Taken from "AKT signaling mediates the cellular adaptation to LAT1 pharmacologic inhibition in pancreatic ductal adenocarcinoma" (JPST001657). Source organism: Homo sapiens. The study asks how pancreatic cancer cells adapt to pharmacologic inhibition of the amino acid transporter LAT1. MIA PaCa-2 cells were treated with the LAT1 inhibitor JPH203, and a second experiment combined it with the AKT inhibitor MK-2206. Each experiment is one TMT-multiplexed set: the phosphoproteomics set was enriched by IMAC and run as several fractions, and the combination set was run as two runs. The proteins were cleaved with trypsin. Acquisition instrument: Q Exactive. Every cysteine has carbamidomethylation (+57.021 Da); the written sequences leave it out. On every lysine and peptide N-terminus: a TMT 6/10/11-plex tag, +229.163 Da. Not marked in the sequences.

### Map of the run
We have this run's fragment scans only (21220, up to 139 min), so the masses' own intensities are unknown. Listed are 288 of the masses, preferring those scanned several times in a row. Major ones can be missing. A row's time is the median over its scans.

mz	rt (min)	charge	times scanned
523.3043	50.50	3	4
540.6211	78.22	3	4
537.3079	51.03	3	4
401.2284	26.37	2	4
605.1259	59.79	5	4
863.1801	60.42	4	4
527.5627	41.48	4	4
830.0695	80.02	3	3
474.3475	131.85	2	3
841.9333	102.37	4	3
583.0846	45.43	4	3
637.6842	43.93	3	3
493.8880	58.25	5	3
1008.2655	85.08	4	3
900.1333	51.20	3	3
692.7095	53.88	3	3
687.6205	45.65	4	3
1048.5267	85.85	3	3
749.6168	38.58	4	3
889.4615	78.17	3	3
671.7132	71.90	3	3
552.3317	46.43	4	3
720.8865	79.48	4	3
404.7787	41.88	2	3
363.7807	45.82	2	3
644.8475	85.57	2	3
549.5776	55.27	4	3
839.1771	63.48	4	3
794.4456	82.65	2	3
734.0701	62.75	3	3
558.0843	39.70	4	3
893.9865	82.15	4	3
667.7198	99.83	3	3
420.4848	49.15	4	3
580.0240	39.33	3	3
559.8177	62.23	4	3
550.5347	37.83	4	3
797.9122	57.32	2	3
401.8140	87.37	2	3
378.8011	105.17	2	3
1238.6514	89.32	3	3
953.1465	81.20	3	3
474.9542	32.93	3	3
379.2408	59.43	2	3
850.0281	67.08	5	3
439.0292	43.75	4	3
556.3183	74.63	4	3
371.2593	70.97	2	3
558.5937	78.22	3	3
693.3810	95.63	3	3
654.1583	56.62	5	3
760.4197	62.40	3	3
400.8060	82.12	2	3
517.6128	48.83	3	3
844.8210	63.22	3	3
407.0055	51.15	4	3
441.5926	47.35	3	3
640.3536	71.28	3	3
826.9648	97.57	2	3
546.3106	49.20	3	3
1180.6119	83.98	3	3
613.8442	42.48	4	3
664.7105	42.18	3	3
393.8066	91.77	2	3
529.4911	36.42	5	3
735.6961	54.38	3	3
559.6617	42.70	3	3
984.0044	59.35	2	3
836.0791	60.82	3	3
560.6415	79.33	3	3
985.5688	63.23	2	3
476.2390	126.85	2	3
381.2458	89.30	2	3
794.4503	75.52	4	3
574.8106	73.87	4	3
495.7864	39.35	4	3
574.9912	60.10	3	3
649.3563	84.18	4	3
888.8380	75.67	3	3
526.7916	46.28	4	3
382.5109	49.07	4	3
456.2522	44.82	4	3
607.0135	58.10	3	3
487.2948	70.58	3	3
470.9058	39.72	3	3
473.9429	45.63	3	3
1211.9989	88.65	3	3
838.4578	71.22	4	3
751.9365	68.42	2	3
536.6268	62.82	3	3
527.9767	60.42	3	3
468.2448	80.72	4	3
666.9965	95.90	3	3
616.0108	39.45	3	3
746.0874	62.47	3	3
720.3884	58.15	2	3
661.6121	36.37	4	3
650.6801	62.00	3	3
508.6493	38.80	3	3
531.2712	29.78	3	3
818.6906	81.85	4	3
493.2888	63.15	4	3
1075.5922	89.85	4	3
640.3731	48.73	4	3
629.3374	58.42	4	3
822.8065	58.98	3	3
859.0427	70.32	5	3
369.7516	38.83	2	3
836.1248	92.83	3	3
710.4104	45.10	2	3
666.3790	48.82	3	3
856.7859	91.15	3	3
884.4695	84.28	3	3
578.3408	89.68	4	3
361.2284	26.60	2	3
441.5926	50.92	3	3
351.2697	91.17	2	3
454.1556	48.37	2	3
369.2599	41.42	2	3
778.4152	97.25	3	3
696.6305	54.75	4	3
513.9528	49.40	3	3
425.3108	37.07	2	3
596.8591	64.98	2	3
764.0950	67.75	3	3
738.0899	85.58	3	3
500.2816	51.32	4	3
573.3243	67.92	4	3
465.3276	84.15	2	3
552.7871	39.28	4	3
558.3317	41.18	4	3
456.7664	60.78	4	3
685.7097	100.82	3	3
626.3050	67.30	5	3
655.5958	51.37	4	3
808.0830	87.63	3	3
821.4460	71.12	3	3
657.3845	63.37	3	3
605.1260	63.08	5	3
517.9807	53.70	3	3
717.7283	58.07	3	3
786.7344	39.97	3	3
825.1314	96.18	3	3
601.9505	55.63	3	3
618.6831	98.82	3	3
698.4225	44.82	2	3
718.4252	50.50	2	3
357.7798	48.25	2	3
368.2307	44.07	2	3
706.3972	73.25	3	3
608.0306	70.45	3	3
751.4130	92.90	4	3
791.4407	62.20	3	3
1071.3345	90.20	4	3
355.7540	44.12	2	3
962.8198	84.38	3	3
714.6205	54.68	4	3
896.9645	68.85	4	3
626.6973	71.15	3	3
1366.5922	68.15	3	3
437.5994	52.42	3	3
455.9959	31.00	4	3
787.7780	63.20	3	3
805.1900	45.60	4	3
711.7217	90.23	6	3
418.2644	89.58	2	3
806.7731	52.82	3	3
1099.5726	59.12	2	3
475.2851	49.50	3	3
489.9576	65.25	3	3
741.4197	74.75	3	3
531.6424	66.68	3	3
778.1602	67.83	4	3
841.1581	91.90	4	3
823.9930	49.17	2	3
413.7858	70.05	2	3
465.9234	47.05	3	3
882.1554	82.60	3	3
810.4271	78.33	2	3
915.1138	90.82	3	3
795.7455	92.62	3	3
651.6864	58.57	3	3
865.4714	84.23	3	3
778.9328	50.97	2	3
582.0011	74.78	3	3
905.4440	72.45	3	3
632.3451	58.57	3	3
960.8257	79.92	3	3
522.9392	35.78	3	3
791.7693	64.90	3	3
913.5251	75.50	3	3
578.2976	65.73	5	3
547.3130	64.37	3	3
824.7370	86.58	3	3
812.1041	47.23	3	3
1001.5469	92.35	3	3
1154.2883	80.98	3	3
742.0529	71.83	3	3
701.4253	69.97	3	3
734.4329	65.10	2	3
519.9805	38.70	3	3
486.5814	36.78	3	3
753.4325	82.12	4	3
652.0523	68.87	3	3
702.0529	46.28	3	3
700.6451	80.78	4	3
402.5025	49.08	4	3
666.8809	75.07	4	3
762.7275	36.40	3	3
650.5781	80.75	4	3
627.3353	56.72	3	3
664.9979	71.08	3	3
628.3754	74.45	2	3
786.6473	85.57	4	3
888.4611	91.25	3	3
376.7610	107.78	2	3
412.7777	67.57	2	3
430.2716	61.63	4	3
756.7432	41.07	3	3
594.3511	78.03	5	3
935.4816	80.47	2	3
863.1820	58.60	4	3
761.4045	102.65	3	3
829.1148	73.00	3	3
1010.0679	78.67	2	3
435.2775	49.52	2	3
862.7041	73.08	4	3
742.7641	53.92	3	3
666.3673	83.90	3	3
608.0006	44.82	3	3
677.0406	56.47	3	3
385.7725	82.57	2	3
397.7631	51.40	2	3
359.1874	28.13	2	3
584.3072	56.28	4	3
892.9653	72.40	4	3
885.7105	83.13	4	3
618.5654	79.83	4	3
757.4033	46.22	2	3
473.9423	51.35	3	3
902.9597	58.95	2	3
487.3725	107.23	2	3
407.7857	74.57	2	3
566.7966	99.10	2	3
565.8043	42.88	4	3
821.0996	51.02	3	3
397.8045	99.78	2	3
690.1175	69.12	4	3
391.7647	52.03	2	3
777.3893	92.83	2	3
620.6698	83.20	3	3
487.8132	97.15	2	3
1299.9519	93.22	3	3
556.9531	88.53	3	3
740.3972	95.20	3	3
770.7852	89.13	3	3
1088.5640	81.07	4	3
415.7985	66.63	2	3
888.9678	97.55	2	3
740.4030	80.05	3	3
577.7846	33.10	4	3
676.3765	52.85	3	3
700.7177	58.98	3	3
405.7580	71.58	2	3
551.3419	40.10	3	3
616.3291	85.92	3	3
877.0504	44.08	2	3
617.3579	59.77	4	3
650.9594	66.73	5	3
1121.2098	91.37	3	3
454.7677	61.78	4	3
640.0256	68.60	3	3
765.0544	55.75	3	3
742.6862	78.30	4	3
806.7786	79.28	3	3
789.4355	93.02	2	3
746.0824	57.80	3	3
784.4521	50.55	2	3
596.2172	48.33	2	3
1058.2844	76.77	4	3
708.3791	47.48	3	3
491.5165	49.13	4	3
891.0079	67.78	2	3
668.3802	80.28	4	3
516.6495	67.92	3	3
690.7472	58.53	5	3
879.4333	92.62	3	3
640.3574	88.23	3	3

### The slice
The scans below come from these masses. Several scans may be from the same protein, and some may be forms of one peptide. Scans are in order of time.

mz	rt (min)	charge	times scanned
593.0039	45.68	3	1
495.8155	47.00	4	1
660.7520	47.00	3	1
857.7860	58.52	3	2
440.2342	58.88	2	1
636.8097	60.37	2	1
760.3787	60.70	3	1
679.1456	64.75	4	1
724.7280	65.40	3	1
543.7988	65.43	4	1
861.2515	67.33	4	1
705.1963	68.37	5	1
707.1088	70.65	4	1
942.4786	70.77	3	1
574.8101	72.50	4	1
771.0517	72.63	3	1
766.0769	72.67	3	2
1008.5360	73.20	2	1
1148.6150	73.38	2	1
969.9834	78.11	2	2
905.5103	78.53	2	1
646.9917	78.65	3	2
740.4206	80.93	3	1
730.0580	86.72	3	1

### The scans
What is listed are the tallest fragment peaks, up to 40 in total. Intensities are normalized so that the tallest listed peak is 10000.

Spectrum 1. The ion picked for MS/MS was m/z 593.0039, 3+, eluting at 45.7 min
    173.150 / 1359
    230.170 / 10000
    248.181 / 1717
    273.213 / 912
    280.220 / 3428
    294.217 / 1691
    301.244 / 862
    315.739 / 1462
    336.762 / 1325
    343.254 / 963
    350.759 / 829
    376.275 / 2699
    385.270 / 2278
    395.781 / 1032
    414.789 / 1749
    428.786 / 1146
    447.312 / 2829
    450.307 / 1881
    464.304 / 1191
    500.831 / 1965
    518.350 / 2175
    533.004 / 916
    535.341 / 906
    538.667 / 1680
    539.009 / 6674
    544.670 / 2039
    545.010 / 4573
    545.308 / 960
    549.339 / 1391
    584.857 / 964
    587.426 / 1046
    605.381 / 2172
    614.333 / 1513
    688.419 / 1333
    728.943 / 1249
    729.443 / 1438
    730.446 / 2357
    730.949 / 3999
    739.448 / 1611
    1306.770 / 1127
Likeliest peptide: KLS[Phospho]SAM[Oxidation]SAAK
Posterior probability: 0.90
Competing matches: KLSS[Phospho]AM[Oxidation]SAAK 0.05
Positional isomers that this scan does not fully resolve.
Assigned peaks under the best match: intact tag = 230.170, y2 = 447.312, y1 = 376.275, b3-98^2 = 385.270, y3 = 518.350, y4 = 605.381, b1^2 = 294.217, y5-64 = 688.419, b5-98^2 = 464.304, b4-98^2 = 428.786, b1 = 587.426, b2^2 = 350.759

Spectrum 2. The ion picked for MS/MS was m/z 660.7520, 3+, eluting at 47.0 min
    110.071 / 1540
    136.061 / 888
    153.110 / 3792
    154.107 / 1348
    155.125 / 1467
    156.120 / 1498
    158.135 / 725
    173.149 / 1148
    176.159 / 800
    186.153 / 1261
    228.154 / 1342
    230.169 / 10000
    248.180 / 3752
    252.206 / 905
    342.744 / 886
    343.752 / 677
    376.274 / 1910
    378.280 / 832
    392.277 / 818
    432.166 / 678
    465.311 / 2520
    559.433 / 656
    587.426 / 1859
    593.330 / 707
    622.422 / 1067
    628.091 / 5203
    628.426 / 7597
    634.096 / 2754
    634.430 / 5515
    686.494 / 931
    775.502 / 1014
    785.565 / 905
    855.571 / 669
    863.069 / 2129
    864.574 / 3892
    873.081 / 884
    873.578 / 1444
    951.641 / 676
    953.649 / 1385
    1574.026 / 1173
Likeliest peptide: KVPVS[Phospho]KTPK
Posterior probability: 0.60
Competing matches: KVPVSKT[Phospho]PK 0.35
Positional isomers that this scan does not fully resolve.
Assigned peaks under the best match: intact tag = 230.169, parent-98^3 isotope = 628.426, parent-98^3 = 628.091, y1 = 376.274, b1 = 587.426, b2 = 686.494, b3^2 = 392.277, b2^2 = 343.752, b5-98 = 951.641, a1 = 559.433

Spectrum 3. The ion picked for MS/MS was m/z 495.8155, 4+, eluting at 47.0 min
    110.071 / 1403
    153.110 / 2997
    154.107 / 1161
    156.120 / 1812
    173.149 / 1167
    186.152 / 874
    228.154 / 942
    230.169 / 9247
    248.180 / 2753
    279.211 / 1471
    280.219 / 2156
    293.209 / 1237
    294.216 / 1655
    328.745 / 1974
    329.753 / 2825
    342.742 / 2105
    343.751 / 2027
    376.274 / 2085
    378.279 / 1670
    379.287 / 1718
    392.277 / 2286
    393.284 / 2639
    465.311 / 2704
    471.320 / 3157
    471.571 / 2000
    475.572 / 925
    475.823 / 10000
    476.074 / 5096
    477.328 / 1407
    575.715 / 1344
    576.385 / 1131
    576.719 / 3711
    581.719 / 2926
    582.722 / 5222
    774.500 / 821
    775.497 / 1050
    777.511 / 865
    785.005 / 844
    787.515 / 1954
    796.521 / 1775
Likeliest peptide: KVPVSKT[Phospho]PK
Posterior probability: 0.60
Competing matches: KVPVS[Phospho]KTPK 0.30
Positional isomers that this scan does not fully resolve.
Assigned peaks under the best match: intact tag = 230.169, parent-98^4 = 471.320, b3^2 = 392.277, y1 = 376.274, b2^2 = 343.751, parent-98^4 isotope = 471.571, b1^2 = 294.216

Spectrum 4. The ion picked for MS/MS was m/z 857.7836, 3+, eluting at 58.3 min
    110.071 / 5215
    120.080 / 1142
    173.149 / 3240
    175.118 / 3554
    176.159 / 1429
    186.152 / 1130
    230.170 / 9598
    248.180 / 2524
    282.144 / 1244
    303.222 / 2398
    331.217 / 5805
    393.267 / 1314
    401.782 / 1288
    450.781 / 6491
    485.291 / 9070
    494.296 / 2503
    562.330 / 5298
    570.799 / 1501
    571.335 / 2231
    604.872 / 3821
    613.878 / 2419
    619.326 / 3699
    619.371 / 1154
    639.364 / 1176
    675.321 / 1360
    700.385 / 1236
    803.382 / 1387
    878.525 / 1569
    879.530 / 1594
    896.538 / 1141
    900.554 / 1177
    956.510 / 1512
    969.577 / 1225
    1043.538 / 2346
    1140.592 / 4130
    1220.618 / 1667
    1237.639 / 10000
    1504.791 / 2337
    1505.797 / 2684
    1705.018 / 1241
Likeliest peptide: TPKDS[Phospho]PGIPPSANAHQLFR
Posterior probability: 0.99
Competing matches: none
Assigned peaks: y11 = 1237.639, intact tag = 230.170, b5-98^2 = 485.291, b4^2 = 450.781, b1 = 331.217, b7-98^2 = 562.330, imm(H) = 110.071, y10 = 1140.592, y11^2 = 619.326, y1 = 175.118, y14 isotope = 1505.797, a1 = 303.222, y9 = 1043.538, y14 = 1504.791, y11-17 = 1220.618, y8 = 956.510, y10^2 = 570.799, b3^2 = 393.267, internal-PPS = 282.144, y5 = 700.385, b5-98 = 969.577, b4 = 900.554, imm(F) = 120.080

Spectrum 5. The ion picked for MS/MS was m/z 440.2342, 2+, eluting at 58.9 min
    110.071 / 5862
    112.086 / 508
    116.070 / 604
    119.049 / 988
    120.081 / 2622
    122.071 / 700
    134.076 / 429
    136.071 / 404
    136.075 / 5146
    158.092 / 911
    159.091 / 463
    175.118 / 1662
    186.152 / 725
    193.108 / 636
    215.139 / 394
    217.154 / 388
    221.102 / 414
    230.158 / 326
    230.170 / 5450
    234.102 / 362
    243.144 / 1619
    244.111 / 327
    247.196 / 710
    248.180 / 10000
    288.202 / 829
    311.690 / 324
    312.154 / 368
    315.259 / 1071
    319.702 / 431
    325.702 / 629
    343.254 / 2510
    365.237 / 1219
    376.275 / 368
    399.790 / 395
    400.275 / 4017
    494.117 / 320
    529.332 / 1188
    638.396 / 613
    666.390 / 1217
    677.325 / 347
Likeliest peptide: none found

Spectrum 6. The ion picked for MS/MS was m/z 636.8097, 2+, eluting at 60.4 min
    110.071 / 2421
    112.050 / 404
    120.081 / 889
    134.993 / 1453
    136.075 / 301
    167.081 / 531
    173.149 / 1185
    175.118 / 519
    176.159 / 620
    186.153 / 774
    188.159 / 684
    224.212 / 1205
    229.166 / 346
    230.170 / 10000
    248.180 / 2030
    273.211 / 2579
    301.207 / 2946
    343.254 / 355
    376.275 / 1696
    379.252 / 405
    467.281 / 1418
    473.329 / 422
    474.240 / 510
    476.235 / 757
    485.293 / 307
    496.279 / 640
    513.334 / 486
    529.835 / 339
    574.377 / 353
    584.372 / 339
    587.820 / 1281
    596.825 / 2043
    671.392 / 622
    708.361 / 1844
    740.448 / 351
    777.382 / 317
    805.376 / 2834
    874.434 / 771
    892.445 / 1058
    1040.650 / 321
Likeliest peptide: not identified

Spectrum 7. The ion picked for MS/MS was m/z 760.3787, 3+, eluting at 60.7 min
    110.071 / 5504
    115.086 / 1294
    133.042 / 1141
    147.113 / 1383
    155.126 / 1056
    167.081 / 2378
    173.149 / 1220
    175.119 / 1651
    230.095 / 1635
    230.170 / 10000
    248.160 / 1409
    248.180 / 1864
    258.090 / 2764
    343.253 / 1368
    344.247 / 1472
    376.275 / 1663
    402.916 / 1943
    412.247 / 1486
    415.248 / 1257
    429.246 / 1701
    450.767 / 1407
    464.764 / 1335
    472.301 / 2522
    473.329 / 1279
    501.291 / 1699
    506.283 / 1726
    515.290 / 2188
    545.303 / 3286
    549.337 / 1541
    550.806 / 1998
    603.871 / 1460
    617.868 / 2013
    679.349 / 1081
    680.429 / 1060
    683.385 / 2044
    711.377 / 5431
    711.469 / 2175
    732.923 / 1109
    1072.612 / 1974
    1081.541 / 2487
Likeliest peptide: RTPLCATAPCLPS[Phospho]PTATR
Posterior probability: 0.85
Competing matches: other 0.15
Assigned peaks: intact tag = 230.170, y7-98 = 711.377, y5 = 545.303, y10-98 = 1081.541, b7^2 = 515.290, b8^2 = 550.806, b7-18^2 = 506.283, b5^2 = 429.246, y1 = 175.119, b6^2 = 464.764, imm(C(cam)) = 133.042, b10^2 = 679.349, b4-17 = 680.429

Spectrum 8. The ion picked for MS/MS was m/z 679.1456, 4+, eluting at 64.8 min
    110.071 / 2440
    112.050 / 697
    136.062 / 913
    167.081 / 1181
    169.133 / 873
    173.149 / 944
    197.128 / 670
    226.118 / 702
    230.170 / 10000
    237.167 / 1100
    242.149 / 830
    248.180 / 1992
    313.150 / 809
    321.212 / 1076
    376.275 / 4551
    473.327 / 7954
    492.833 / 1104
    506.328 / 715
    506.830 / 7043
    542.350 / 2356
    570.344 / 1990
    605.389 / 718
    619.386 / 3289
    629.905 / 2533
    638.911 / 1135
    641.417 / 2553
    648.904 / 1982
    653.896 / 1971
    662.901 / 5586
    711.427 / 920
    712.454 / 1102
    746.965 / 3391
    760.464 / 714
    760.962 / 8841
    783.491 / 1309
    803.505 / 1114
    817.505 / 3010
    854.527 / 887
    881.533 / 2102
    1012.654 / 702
Likeliest peptide: PIQSKPQSPVIQAAAVS[Phospho]PK
Posterior probability: 0.99
Competing matches: none
Assigned peaks: intact tag = 230.170, b10^2 = 760.962, y2 = 473.327, b5^2 = 506.830, b8^2 = 662.901, y1 = 376.275, b7^2 = 619.386, b11^2 = 817.505, y4-98 = 641.417, y3-98 = 542.350, b12^2 = 881.533, b8-18^2 = 653.896, y6-98 = 783.491, y5-98 = 712.454, y2^2 = 237.167, y4-98^2 = 321.212, b9^2 = 711.427, y7-98 = 854.527, internal-PV-28 = 169.133, internal-IQ = 242.149, internal-PQS = 313.150, internal-PQ = 226.118, b5 = 1012.654, internal-PV = 197.128

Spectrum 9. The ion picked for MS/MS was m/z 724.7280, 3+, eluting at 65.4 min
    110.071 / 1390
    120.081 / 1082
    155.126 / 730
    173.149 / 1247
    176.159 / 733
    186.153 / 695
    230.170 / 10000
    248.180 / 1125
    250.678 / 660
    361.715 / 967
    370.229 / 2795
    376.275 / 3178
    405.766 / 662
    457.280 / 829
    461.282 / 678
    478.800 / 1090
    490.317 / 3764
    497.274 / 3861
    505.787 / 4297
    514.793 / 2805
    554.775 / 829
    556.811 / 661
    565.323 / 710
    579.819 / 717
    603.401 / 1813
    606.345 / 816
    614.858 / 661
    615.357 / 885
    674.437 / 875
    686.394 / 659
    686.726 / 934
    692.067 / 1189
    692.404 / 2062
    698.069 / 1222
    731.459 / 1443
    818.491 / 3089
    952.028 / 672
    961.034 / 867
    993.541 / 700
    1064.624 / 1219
Likeliest peptide: RRQS[Phospho]VGDFVSGALNK
Posterior probability: 0.99
Competing matches: none
Assigned peaks: intact tag = 230.170, b7-98^2 = 505.787, y2 = 490.317, y1 = 376.275, y6 = 818.491, b4-98^2 = 370.229, parent-98^3 isotope = 692.404, y3 = 603.401, y5 = 731.459, y8 = 1064.624, parent-98^3 = 692.067, imm(F) = 120.081, y4 = 674.437, b7^2 = 554.775

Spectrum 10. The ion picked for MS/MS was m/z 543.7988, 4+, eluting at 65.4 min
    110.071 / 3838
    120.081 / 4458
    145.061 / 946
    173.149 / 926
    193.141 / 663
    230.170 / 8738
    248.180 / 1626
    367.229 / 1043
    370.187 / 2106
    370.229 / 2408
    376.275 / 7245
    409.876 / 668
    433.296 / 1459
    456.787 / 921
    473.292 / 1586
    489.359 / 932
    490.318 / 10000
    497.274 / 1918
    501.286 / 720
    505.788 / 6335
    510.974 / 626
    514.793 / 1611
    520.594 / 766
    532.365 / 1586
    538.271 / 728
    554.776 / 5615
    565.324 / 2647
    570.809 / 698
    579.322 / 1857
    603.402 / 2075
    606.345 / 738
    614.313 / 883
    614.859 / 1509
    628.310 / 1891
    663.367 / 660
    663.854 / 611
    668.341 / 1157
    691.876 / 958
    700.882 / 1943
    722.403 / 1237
Same neutral mass as scan 9, at another charge and at about the same time. Recurring here: scan 9's b7^2, y1, y2 and y3.
Likeliest peptide: RRQS[Phospho]VGDFVSGALNK
Posterior probability: 0.99
Competing matches: none
Assigned peaks: y2 = 490.318, intact tag = 230.170, y1 = 376.275, b7-98^2 = 505.788, b7^2 = 554.776, imm(F) = 120.081, b4-98^2 = 370.229, b7^3 = 370.187, y3 = 603.402, b11-98^2 = 700.882, b8^2 = 628.310, b8-98^2 = 579.322, y2-17 = 473.292, internal-SG = 145.061

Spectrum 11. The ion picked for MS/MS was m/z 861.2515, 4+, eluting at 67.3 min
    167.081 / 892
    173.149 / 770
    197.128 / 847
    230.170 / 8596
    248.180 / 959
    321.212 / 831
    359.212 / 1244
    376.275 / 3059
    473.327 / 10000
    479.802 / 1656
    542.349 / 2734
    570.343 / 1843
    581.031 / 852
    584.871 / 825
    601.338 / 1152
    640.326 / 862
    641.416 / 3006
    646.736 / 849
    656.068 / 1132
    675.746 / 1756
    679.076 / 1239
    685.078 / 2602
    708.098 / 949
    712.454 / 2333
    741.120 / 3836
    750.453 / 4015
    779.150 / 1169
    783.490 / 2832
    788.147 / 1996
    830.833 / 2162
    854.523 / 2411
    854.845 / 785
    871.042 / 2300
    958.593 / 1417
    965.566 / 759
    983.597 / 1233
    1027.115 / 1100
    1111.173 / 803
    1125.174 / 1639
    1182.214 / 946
Against scan 8, this peptide measures about 728.42 Da heavier. Shared peaks include scan 8's y1 and y2. Moved by the same mass, divided by the ion's charge: scan 8's b5^2 to 871.042 (b9^2 here), b7^2 to 983.597 (b11^2 here), b8^2 to 1027.115 (b12^2 here), b10^2 to 1125.174 (b14^2 here).
Likeliest peptide: ELEKPIQSKPQSPVIQAAAVS[Phospho]PK
Posterior probability: 0.99
Competing matches: none
Assigned peaks: y2 = 473.327, intact tag = 230.170, b14^3 = 750.453, y1 = 376.275, y4-98 = 641.416, y6-98 = 783.490, y3-98 = 542.349, b12^3 = 685.078, y5-98 = 712.454, b9^2 = 871.042, b16^3 = 830.833, b15^3 = 788.147, b4^2 = 479.802, b14^2 = 1125.174, b4 = 958.593, b1 = 359.212, b11^2 = 983.597, b3 = 601.338, b11^3 = 656.068, b12^2 = 1027.115, y3 = 640.326, b9^3 = 581.031, internal-PV = 197.128, y4-98^2 = 321.212, b6^2 = 584.871

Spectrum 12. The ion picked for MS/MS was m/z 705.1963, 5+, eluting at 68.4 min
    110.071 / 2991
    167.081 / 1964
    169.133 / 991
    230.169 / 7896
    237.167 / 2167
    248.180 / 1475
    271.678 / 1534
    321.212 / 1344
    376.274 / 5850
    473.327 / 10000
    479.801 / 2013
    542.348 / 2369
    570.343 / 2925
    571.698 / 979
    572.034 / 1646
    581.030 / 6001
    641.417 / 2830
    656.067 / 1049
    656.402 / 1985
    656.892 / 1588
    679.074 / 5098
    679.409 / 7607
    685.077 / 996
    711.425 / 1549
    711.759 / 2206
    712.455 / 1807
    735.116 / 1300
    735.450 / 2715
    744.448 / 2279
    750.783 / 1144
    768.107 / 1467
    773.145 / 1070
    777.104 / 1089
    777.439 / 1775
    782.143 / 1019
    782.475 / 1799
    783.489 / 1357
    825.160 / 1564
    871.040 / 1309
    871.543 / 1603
Against scan 11, this peptide measures about 79.97 Da heavier. The peaks in common include that scan's b4^2, b9^2, b9^3, b11^3, y1 and y2. Shifted by that mass, divided by the ion's charge: that scan's b14^3 to 777.104.
Likeliest peptide: ELEKPIQSKPQS[Phospho]PVIQAAAVS[Phospho]PK
Posterior probability: 0.90
Competing matches: none
Assigned peaks: y2 = 473.327, intact tag = 230.169, b9^3 = 581.030, y1 = 376.274, y4-98 = 641.417, y3-98 = 542.348, y2^2 = 237.167, b4^2 = 479.801, b11^3 isotope = 656.402, y5-98 = 712.455, b14^3 isotope = 777.439, b9^2 isotope = 871.543, y3-98^2 = 271.678, y6-98 = 783.489, y4-98^2 = 321.212, b9^2 = 871.040, b14^3 = 777.104, b11^3 = 656.067

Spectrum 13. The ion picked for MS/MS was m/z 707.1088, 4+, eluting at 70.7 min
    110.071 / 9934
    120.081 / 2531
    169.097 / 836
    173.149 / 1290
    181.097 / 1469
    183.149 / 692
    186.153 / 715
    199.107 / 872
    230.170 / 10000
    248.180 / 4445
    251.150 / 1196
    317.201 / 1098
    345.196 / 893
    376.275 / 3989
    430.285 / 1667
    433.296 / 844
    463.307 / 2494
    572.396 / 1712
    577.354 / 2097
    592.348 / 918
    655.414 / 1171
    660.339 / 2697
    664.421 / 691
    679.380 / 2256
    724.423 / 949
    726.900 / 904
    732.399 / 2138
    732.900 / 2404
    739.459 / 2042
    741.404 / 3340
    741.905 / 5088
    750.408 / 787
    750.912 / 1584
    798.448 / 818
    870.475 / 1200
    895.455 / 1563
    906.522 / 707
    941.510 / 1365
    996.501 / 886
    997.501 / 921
Likeliest peptide: SLFFS[Phospho]SKEDIHTSESESK
Posterior probability: 0.60
Competing matches: SLFFSS[Phospho]KEDIHTSESESK 0.40
Positional isomers that this scan does not fully resolve.
Assigned peaks under the best match: intact tag = 230.170, imm(H) = 110.071, b9-98^2 isotope = 741.905, y1 = 376.275, b9-98^2 = 741.404, imm(F) = 120.081, y2 = 463.307, y4 = 679.380, b3 = 577.354, b2 = 430.285, y6 = 895.455, internal-IH = 251.150, b1 = 317.201, b4 = 724.423, y7 isotope = 997.501, y3 = 592.348, y7 = 996.501

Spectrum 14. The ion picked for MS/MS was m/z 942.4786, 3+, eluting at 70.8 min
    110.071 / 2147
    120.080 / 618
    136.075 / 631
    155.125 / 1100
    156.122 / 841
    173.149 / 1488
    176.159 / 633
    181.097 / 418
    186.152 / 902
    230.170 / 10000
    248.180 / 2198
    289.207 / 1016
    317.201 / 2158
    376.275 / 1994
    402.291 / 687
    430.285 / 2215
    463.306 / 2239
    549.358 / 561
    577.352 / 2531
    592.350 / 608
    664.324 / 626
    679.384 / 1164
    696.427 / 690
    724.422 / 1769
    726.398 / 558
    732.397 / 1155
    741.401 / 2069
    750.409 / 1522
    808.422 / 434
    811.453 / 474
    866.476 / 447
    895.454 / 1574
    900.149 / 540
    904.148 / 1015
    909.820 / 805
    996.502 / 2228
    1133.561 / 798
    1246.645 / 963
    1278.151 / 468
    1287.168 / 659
Likeliest peptide: SLFFSS[Phospho]KEDIHTSESESK
Posterior probability: 0.95
Competing matches: none
Assigned peaks: intact tag = 230.170, b3 = 577.352, y2 = 463.306, y7 = 996.502, b2 = 430.285, b1 = 317.201, imm(H) = 110.071, b9-98^2 = 741.401, y1 = 376.275, b4 = 724.422, y6 = 895.454, y4 = 679.384, a1 = 289.207, y9 = 1246.645, parent-98^3 = 909.820, y8 = 1133.561, a4 = 696.427, a2 = 402.291, imm(F) = 120.080, y3 = 592.350, a3 = 549.358, b5 = 811.453, b11-98^2 = 866.476, y5 = 808.422

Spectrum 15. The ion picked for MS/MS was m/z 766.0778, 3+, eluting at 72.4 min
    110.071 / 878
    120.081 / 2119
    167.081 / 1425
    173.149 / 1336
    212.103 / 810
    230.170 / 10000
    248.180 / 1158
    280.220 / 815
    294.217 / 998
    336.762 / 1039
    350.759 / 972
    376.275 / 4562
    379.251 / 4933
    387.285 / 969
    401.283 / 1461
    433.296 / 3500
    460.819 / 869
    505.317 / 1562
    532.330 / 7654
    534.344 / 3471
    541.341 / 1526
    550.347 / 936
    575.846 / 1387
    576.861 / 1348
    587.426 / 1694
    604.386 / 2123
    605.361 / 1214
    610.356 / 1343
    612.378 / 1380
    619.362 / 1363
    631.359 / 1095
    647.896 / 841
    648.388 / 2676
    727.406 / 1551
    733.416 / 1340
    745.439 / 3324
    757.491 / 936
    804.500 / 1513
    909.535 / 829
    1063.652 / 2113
Likeliest peptide: KLTFDSSFS[Phospho]PNTGK
Posterior probability: 0.75
Competing matches: KLTFDSS[Phospho]FSPNTGK 0.20
Positional isomers that this scan does not fully resolve.
Assigned peaks under the best match: intact tag = 230.170, b5^2 = 532.330, y1 = 376.275, y2 = 433.296, y3 = 534.344, y5 = 745.439, y4 = 648.388, imm(F) = 120.081, b5 = 1063.652, b1 = 587.426, b9-98^2 = 727.406, b3^2 = 401.283, b6^2 = 575.846, b7^2 = 619.362, b7-18^2 = 610.356, parent-98^3 = 733.416, y4-17 = 631.359, b1^2 = 294.217, b2^2 = 350.759, internal-PN = 212.103

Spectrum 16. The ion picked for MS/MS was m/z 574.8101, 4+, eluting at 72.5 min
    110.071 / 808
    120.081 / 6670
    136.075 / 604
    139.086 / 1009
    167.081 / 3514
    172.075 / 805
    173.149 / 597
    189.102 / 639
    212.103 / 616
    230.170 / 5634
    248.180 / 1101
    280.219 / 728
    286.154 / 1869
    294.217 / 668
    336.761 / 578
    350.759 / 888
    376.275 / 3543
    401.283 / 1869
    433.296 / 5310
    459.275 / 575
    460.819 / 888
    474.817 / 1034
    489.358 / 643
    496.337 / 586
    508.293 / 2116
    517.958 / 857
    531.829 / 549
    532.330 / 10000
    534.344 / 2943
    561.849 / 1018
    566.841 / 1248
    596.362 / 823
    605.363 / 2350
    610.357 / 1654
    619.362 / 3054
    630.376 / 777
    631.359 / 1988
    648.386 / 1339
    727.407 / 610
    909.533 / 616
Likeliest peptide: KLTFDS[Phospho]SFSPNTGK
Posterior probability: 0.70
Competing matches: KLTFDSSFS[Phospho]PNTGK 0.20; KLTFDSS[Phospho]FSPNTGK 0.05
Positional isomers that this scan does not fully resolve.
Assigned peaks under the best match: b5^2 = 532.330, imm(F) = 120.081, intact tag = 230.170, y2 = 433.296, y1 = 376.275, y3 = 534.344, y4-17 = 631.359, b3^2 = 401.283, b7-98^2 = 610.357, y4 = 648.386, b6-98^2 = 566.841, b4^2 = 474.817, b2^2 = 350.759, y4-18 = 630.376, b1^2 = 294.217, internal-PN = 212.103, b9-98^2 = 727.407

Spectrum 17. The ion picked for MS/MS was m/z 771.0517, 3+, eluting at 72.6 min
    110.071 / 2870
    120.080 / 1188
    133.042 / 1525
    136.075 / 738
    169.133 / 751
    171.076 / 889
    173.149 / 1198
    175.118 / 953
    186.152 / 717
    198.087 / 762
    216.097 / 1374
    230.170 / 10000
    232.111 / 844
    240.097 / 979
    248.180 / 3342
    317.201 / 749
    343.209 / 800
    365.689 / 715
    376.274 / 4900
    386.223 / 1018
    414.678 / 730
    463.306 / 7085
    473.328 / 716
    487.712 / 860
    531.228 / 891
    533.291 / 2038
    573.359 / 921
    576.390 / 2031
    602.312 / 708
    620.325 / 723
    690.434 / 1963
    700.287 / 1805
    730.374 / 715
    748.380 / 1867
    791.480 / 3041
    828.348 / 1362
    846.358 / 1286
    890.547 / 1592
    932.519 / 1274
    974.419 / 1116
Likeliest peptide: SS[Phospho]FSQQSTCVVTNLSK
Posterior probability: 0.95
Competing matches: none
Assigned peaks: intact tag = 230.170, y2 = 463.306, y1 = 376.274, y5 = 791.480, b3-98 = 533.291, y3 = 576.390, y4 = 690.434, b5-98 = 748.380, b4-18 = 700.287, y6 = 890.547, imm(C(cam)) = 133.042, internal-SQ = 216.097, b5-18 = 828.348, b5 = 846.358, imm(F) = 120.080, b6 = 974.419, b2-98 = 386.223, internal-SQ-18 = 198.087, b1 = 317.201, b4-98 = 620.325

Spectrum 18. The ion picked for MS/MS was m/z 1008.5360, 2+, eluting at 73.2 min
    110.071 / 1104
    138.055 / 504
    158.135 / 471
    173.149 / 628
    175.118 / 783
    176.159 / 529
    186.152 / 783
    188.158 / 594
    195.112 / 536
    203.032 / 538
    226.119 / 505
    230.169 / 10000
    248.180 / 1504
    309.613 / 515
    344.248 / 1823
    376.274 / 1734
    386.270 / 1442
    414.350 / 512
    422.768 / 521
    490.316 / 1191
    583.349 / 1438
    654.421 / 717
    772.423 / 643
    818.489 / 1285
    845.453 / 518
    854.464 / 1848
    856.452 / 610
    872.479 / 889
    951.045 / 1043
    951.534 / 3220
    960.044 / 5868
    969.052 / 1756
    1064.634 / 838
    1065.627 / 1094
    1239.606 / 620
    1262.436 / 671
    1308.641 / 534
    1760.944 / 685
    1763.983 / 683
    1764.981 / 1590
Relative to scan 9, this peptide measures about 156.10 Da lighter. Shared peaks include that scan's y1, y2, y6 and y8.
Likeliest peptide: RQS[Phospho]VGDFVSGALNK
Posterior probability: 0.90
Competing matches: none
Assigned peaks: intact tag = 230.169, b6-98 = 854.464, y1 = 376.274, b1 = 386.270, b3-98 = 583.349, y6 = 818.489, y2 = 490.316, y8 = 1064.634

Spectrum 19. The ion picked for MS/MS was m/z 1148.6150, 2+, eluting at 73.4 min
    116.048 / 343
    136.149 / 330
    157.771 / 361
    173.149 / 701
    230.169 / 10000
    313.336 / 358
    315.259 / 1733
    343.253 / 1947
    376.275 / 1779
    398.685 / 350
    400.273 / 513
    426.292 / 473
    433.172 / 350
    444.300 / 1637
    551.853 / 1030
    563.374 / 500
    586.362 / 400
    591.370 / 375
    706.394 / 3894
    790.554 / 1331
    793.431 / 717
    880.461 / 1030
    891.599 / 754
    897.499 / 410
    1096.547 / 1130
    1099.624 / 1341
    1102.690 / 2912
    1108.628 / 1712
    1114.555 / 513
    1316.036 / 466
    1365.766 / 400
Likeliest peptide: LTFDSSFS[Phospho]PNTGKK
Posterior probability: 0.99
Competing matches: none
Assigned peaks: intact tag = 230.169, b4 = 706.394, y6 = 1102.690, b1 = 343.253, y1 = 376.275, a1 = 315.259, b2 = 444.300, parent-98^2 = 1099.624, y3 = 790.554, b8-98 = 1096.547, b6 = 880.461, y4 = 891.599, b5 = 793.431, a3 = 563.374, b2-18 = 426.292, y7-98^2 = 586.362, b3 = 591.370

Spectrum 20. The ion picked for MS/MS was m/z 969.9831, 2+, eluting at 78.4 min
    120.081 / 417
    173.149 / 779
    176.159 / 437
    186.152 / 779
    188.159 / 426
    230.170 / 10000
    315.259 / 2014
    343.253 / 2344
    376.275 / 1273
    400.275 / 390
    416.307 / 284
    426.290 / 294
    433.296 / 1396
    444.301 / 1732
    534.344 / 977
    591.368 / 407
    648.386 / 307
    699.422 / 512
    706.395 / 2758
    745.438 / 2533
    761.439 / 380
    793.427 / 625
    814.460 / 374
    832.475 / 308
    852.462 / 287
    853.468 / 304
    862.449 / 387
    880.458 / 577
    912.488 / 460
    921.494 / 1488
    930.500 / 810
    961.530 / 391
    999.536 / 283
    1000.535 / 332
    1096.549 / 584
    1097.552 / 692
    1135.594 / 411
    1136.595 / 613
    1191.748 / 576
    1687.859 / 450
Against scan 19, the neutral mass is about 357.26 Da lighter. Recurring here: scan 19's b1, b2, b3, b4, b5, b6 and y1. Moved by the same mass: scan 19's y3 to 433.296 (y2 here), y4 to 534.344 (y3 here), y6 to 745.438 (y5 here).
Likeliest peptide: LTFDSSFS[Phospho]PNTGK
Posterior probability: 0.98
Competing matches: none
Assigned peaks: intact tag = 230.170, b4 = 706.395, y5 = 745.438, b1 = 343.253, a1 = 315.259, b2 = 444.301, y2 = 433.296, y1 = 376.275, y3 = 534.344, b8-98 isotope = 1097.552, b5 = 793.427, b8-98 = 1096.549, b6 = 880.458, imm(F) = 120.081, y9-98 = 1135.594, b3 = 591.368, y7-98 = 961.530, b6-18 = 862.449, y6-98 = 814.460, y4 = 648.386, a6 isotope = 853.468, b2-18 = 426.290, a6 = 852.462, a2 = 416.307

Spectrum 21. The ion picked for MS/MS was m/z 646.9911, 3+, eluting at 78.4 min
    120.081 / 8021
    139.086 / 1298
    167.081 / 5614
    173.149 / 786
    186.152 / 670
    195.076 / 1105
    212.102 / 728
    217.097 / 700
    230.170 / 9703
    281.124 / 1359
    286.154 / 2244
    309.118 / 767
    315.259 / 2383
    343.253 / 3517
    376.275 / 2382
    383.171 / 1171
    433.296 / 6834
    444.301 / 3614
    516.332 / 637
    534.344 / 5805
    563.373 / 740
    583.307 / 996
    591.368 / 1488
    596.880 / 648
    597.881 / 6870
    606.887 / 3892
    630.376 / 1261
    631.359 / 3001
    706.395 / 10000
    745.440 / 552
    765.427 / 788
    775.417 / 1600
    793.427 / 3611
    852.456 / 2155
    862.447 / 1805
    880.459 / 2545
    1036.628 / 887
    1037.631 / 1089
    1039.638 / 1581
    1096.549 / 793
The same neutral mass as scan 20, in a different charge state and at about the same time. Recurring here: that scan's b3, b4, b5, b6, y1, y2, y3 and y5.
Likeliest peptide: LTFDSSFS[Phospho]PNTGK
Posterior probability: 0.99
Competing matches: none
Assigned peaks: b4 = 706.395, intact tag = 230.170, imm(F) = 120.081, y2 = 433.296, y3 = 534.344, b2 = 444.301, b5 = 793.427, b1 = 343.253, y4-17 = 631.359, b6 = 880.459, a1 = 315.259, y1 = 376.275, b6-18 = 862.447, b5-18 = 775.417, b3 = 591.368, y4-18 = 630.376, b8-98 = 1096.549, a5 = 765.427, a3 = 563.373, internal-PN = 212.102, y3-18 = 516.332, y5 = 745.440

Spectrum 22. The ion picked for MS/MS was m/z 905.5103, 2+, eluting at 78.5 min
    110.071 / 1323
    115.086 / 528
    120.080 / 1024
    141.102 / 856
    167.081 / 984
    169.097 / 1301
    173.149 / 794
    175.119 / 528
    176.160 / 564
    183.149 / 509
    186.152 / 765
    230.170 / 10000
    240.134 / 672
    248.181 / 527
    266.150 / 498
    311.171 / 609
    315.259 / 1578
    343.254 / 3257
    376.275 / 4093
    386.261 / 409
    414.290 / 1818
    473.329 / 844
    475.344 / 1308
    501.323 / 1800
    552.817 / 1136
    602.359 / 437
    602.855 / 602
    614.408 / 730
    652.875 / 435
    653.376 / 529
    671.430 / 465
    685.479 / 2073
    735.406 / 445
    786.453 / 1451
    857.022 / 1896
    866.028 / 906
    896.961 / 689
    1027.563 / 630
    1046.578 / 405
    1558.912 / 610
Likeliest peptide: LASLGDTAS[Phospho]PLVK
Posterior probability: 0.80
Competing matches: LASLGDT[Phospho]ASPLVK 0.20
Positional isomers that this scan does not fully resolve.
Assigned peaks under the best match: intact tag = 230.170, y1 = 376.275, b1 = 343.254, y4 = 685.479, b2 = 414.290, b3 = 501.323, a1 = 315.259, b6 = 786.453, y2 = 475.344, a3 = 473.329, b4 = 614.408, b9-98 = 1027.563, b5 = 671.430

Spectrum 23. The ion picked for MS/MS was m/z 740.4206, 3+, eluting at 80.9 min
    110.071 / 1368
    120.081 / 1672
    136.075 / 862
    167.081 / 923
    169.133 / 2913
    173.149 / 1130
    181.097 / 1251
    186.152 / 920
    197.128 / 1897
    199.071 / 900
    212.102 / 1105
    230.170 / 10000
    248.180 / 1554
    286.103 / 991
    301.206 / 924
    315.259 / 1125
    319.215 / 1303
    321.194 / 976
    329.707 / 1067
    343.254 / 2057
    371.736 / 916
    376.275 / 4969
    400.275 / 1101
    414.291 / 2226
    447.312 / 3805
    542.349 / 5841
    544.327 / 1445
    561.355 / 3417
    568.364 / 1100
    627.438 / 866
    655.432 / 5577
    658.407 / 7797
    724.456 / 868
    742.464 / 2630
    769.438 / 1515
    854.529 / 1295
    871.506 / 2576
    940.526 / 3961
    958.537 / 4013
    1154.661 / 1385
Likeliest peptide: IAQLSESPVILT[Phospho]PNAK
Posterior probability: 0.99
Competing matches: none
Assigned peaks: intact tag = 230.170, y4 = 658.407, b3 = 542.349, b4 = 655.432, y1 = 376.275, b7 = 958.537, b7-18 = 940.526, y2 = 447.312, y3 = 561.355, internal-PV-28 = 169.133, b5 = 742.464, b6 = 871.506, b2 = 414.291, b1 = 343.254, internal-PV = 197.128, y3-17 = 544.327, b9 = 1154.661, y6-98 = 854.529, a1 = 315.259, internal-PN = 212.102, y4^2 = 329.707, y4-17^2 = 321.194, b5-18 = 724.456, a4 = 627.438

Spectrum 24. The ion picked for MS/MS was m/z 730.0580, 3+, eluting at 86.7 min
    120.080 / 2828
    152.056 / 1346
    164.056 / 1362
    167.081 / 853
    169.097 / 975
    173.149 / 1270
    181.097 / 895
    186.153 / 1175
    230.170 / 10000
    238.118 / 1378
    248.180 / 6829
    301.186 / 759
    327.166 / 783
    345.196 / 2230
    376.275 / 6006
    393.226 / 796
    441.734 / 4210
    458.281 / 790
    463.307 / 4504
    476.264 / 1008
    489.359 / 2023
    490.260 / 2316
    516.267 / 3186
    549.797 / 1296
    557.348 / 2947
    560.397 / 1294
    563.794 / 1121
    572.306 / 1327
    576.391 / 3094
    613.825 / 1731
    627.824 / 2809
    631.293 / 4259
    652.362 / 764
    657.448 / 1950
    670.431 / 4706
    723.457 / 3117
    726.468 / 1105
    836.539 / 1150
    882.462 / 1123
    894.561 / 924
Likeliest peptide: DRPASGS[Phospho]PFQLFLSK
Posterior probability: 0.90
Competing matches: DRPAS[Phospho]GSPFQLFLSK 0.05
Positional isomers that this scan does not fully resolve.
Assigned peaks under the best match: intact tag = 230.170, y1 = 376.275, y2 = 463.307, b7-98^2 = 441.734, y4 = 723.457, y3 = 576.391, imm(F) = 120.080, b10-98^2 = 627.824, b8-98^2 = 490.260, b1 = 345.196, y5 = 836.539, b7-98 = 882.462, b9-98^2 = 563.794, b4-17 = 652.362

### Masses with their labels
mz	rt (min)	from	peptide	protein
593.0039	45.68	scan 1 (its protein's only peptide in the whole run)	KLS[Phospho]SAM[Oxidation]SAAK (site uncertain)	MDH1 (rests on one peptide)
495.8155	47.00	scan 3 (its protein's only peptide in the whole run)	KVPVSKT[Phospho]PK (site uncertain)	SETX (rests on one peptide)
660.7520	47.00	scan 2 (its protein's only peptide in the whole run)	KVPVS[Phospho]KTPK (site uncertain)	SETX (rests on one peptide)
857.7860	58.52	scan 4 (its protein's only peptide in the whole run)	TPKDS[Phospho]PGIPPSANAHQLFR	RPS6KA3 (rests on one peptide)
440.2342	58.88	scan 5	no label	-
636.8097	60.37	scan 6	no label	-
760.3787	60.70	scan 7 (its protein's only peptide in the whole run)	RTPLCATAPCLPS[Phospho]PTATR	KCTD18 (rests on one peptide)
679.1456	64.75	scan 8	PIQSKPQSPVIQAAAVS[Phospho]PK	ARFGEF2
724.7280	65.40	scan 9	RRQS[Phospho]VGDFVSGALNK	ARHGAP11A
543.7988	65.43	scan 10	RRQS[Phospho]VGDFVSGALNK	ARHGAP11A
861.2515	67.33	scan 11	ELEKPIQSKPQSPVIQAAAVS[Phospho]PK	ARFGEF2
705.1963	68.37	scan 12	ELEKPIQSKPQS[Phospho]PVIQAAAVS[Phospho]PK	ARFGEF2
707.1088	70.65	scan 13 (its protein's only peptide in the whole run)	SLFFS[Phospho]SKEDIHTSESESK (site uncertain)	ARHGAP29 (rests on one peptide)
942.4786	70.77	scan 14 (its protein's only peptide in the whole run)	SLFFSS[Phospho]KEDIHTSESESK	ARHGAP29 (rests on one peptide)
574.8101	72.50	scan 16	KLTFDS[Phospho]SFSPNTGK (site uncertain)	VDAC1
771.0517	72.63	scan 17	SS[Phospho]FSQQSTCVVTNLSK	ARHGAP11A
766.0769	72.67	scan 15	KLTFDSSFS[Phospho]PNTGK (site uncertain)	VDAC1
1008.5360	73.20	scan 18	RQS[Phospho]VGDFVSGALNK	ARHGAP11A
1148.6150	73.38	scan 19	LTFDSSFS[Phospho]PNTGKK	VDAC1
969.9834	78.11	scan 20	LTFDSSFS[Phospho]PNTGK	VDAC1
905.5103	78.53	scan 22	LASLGDTAS[Phospho]PLVK (site uncertain)	ARHGAP11A
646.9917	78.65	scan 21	LTFDSSFS[Phospho]PNTGK	VDAC1
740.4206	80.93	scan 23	IAQLSESPVILT[Phospho]PNAK	ARHGAP11A
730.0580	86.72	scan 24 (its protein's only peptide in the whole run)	DRPASGS[Phospho]PFQLFLSK (site uncertain)	UHRF1 (rests on one peptide)

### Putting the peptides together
- Scans 8, 11 and 12: 2 peptides of Brefeldin A-inhibited guanine nucleotide-exchange protein 2 (ARFGEF2, Q9Y6D5). These scans cover residues 207-229 of its 1785 residues.
- Scans 9, 10, 17, 18, 22 and 23: 5 peptides of Rho GTPase-activating protein 11A (ARHGAP11A, Q6P4F7). These scans cover residues 282-296, 312-327, 761-776 and 860-872 of its 1023 residues.
- Scans 15, 16, 19, 20 and 21: 3 peptides of Non-selective voltage-gated ion channel VDAC1 (VDAC1, P21796). These scans cover residues 96-110 of its 283 residues.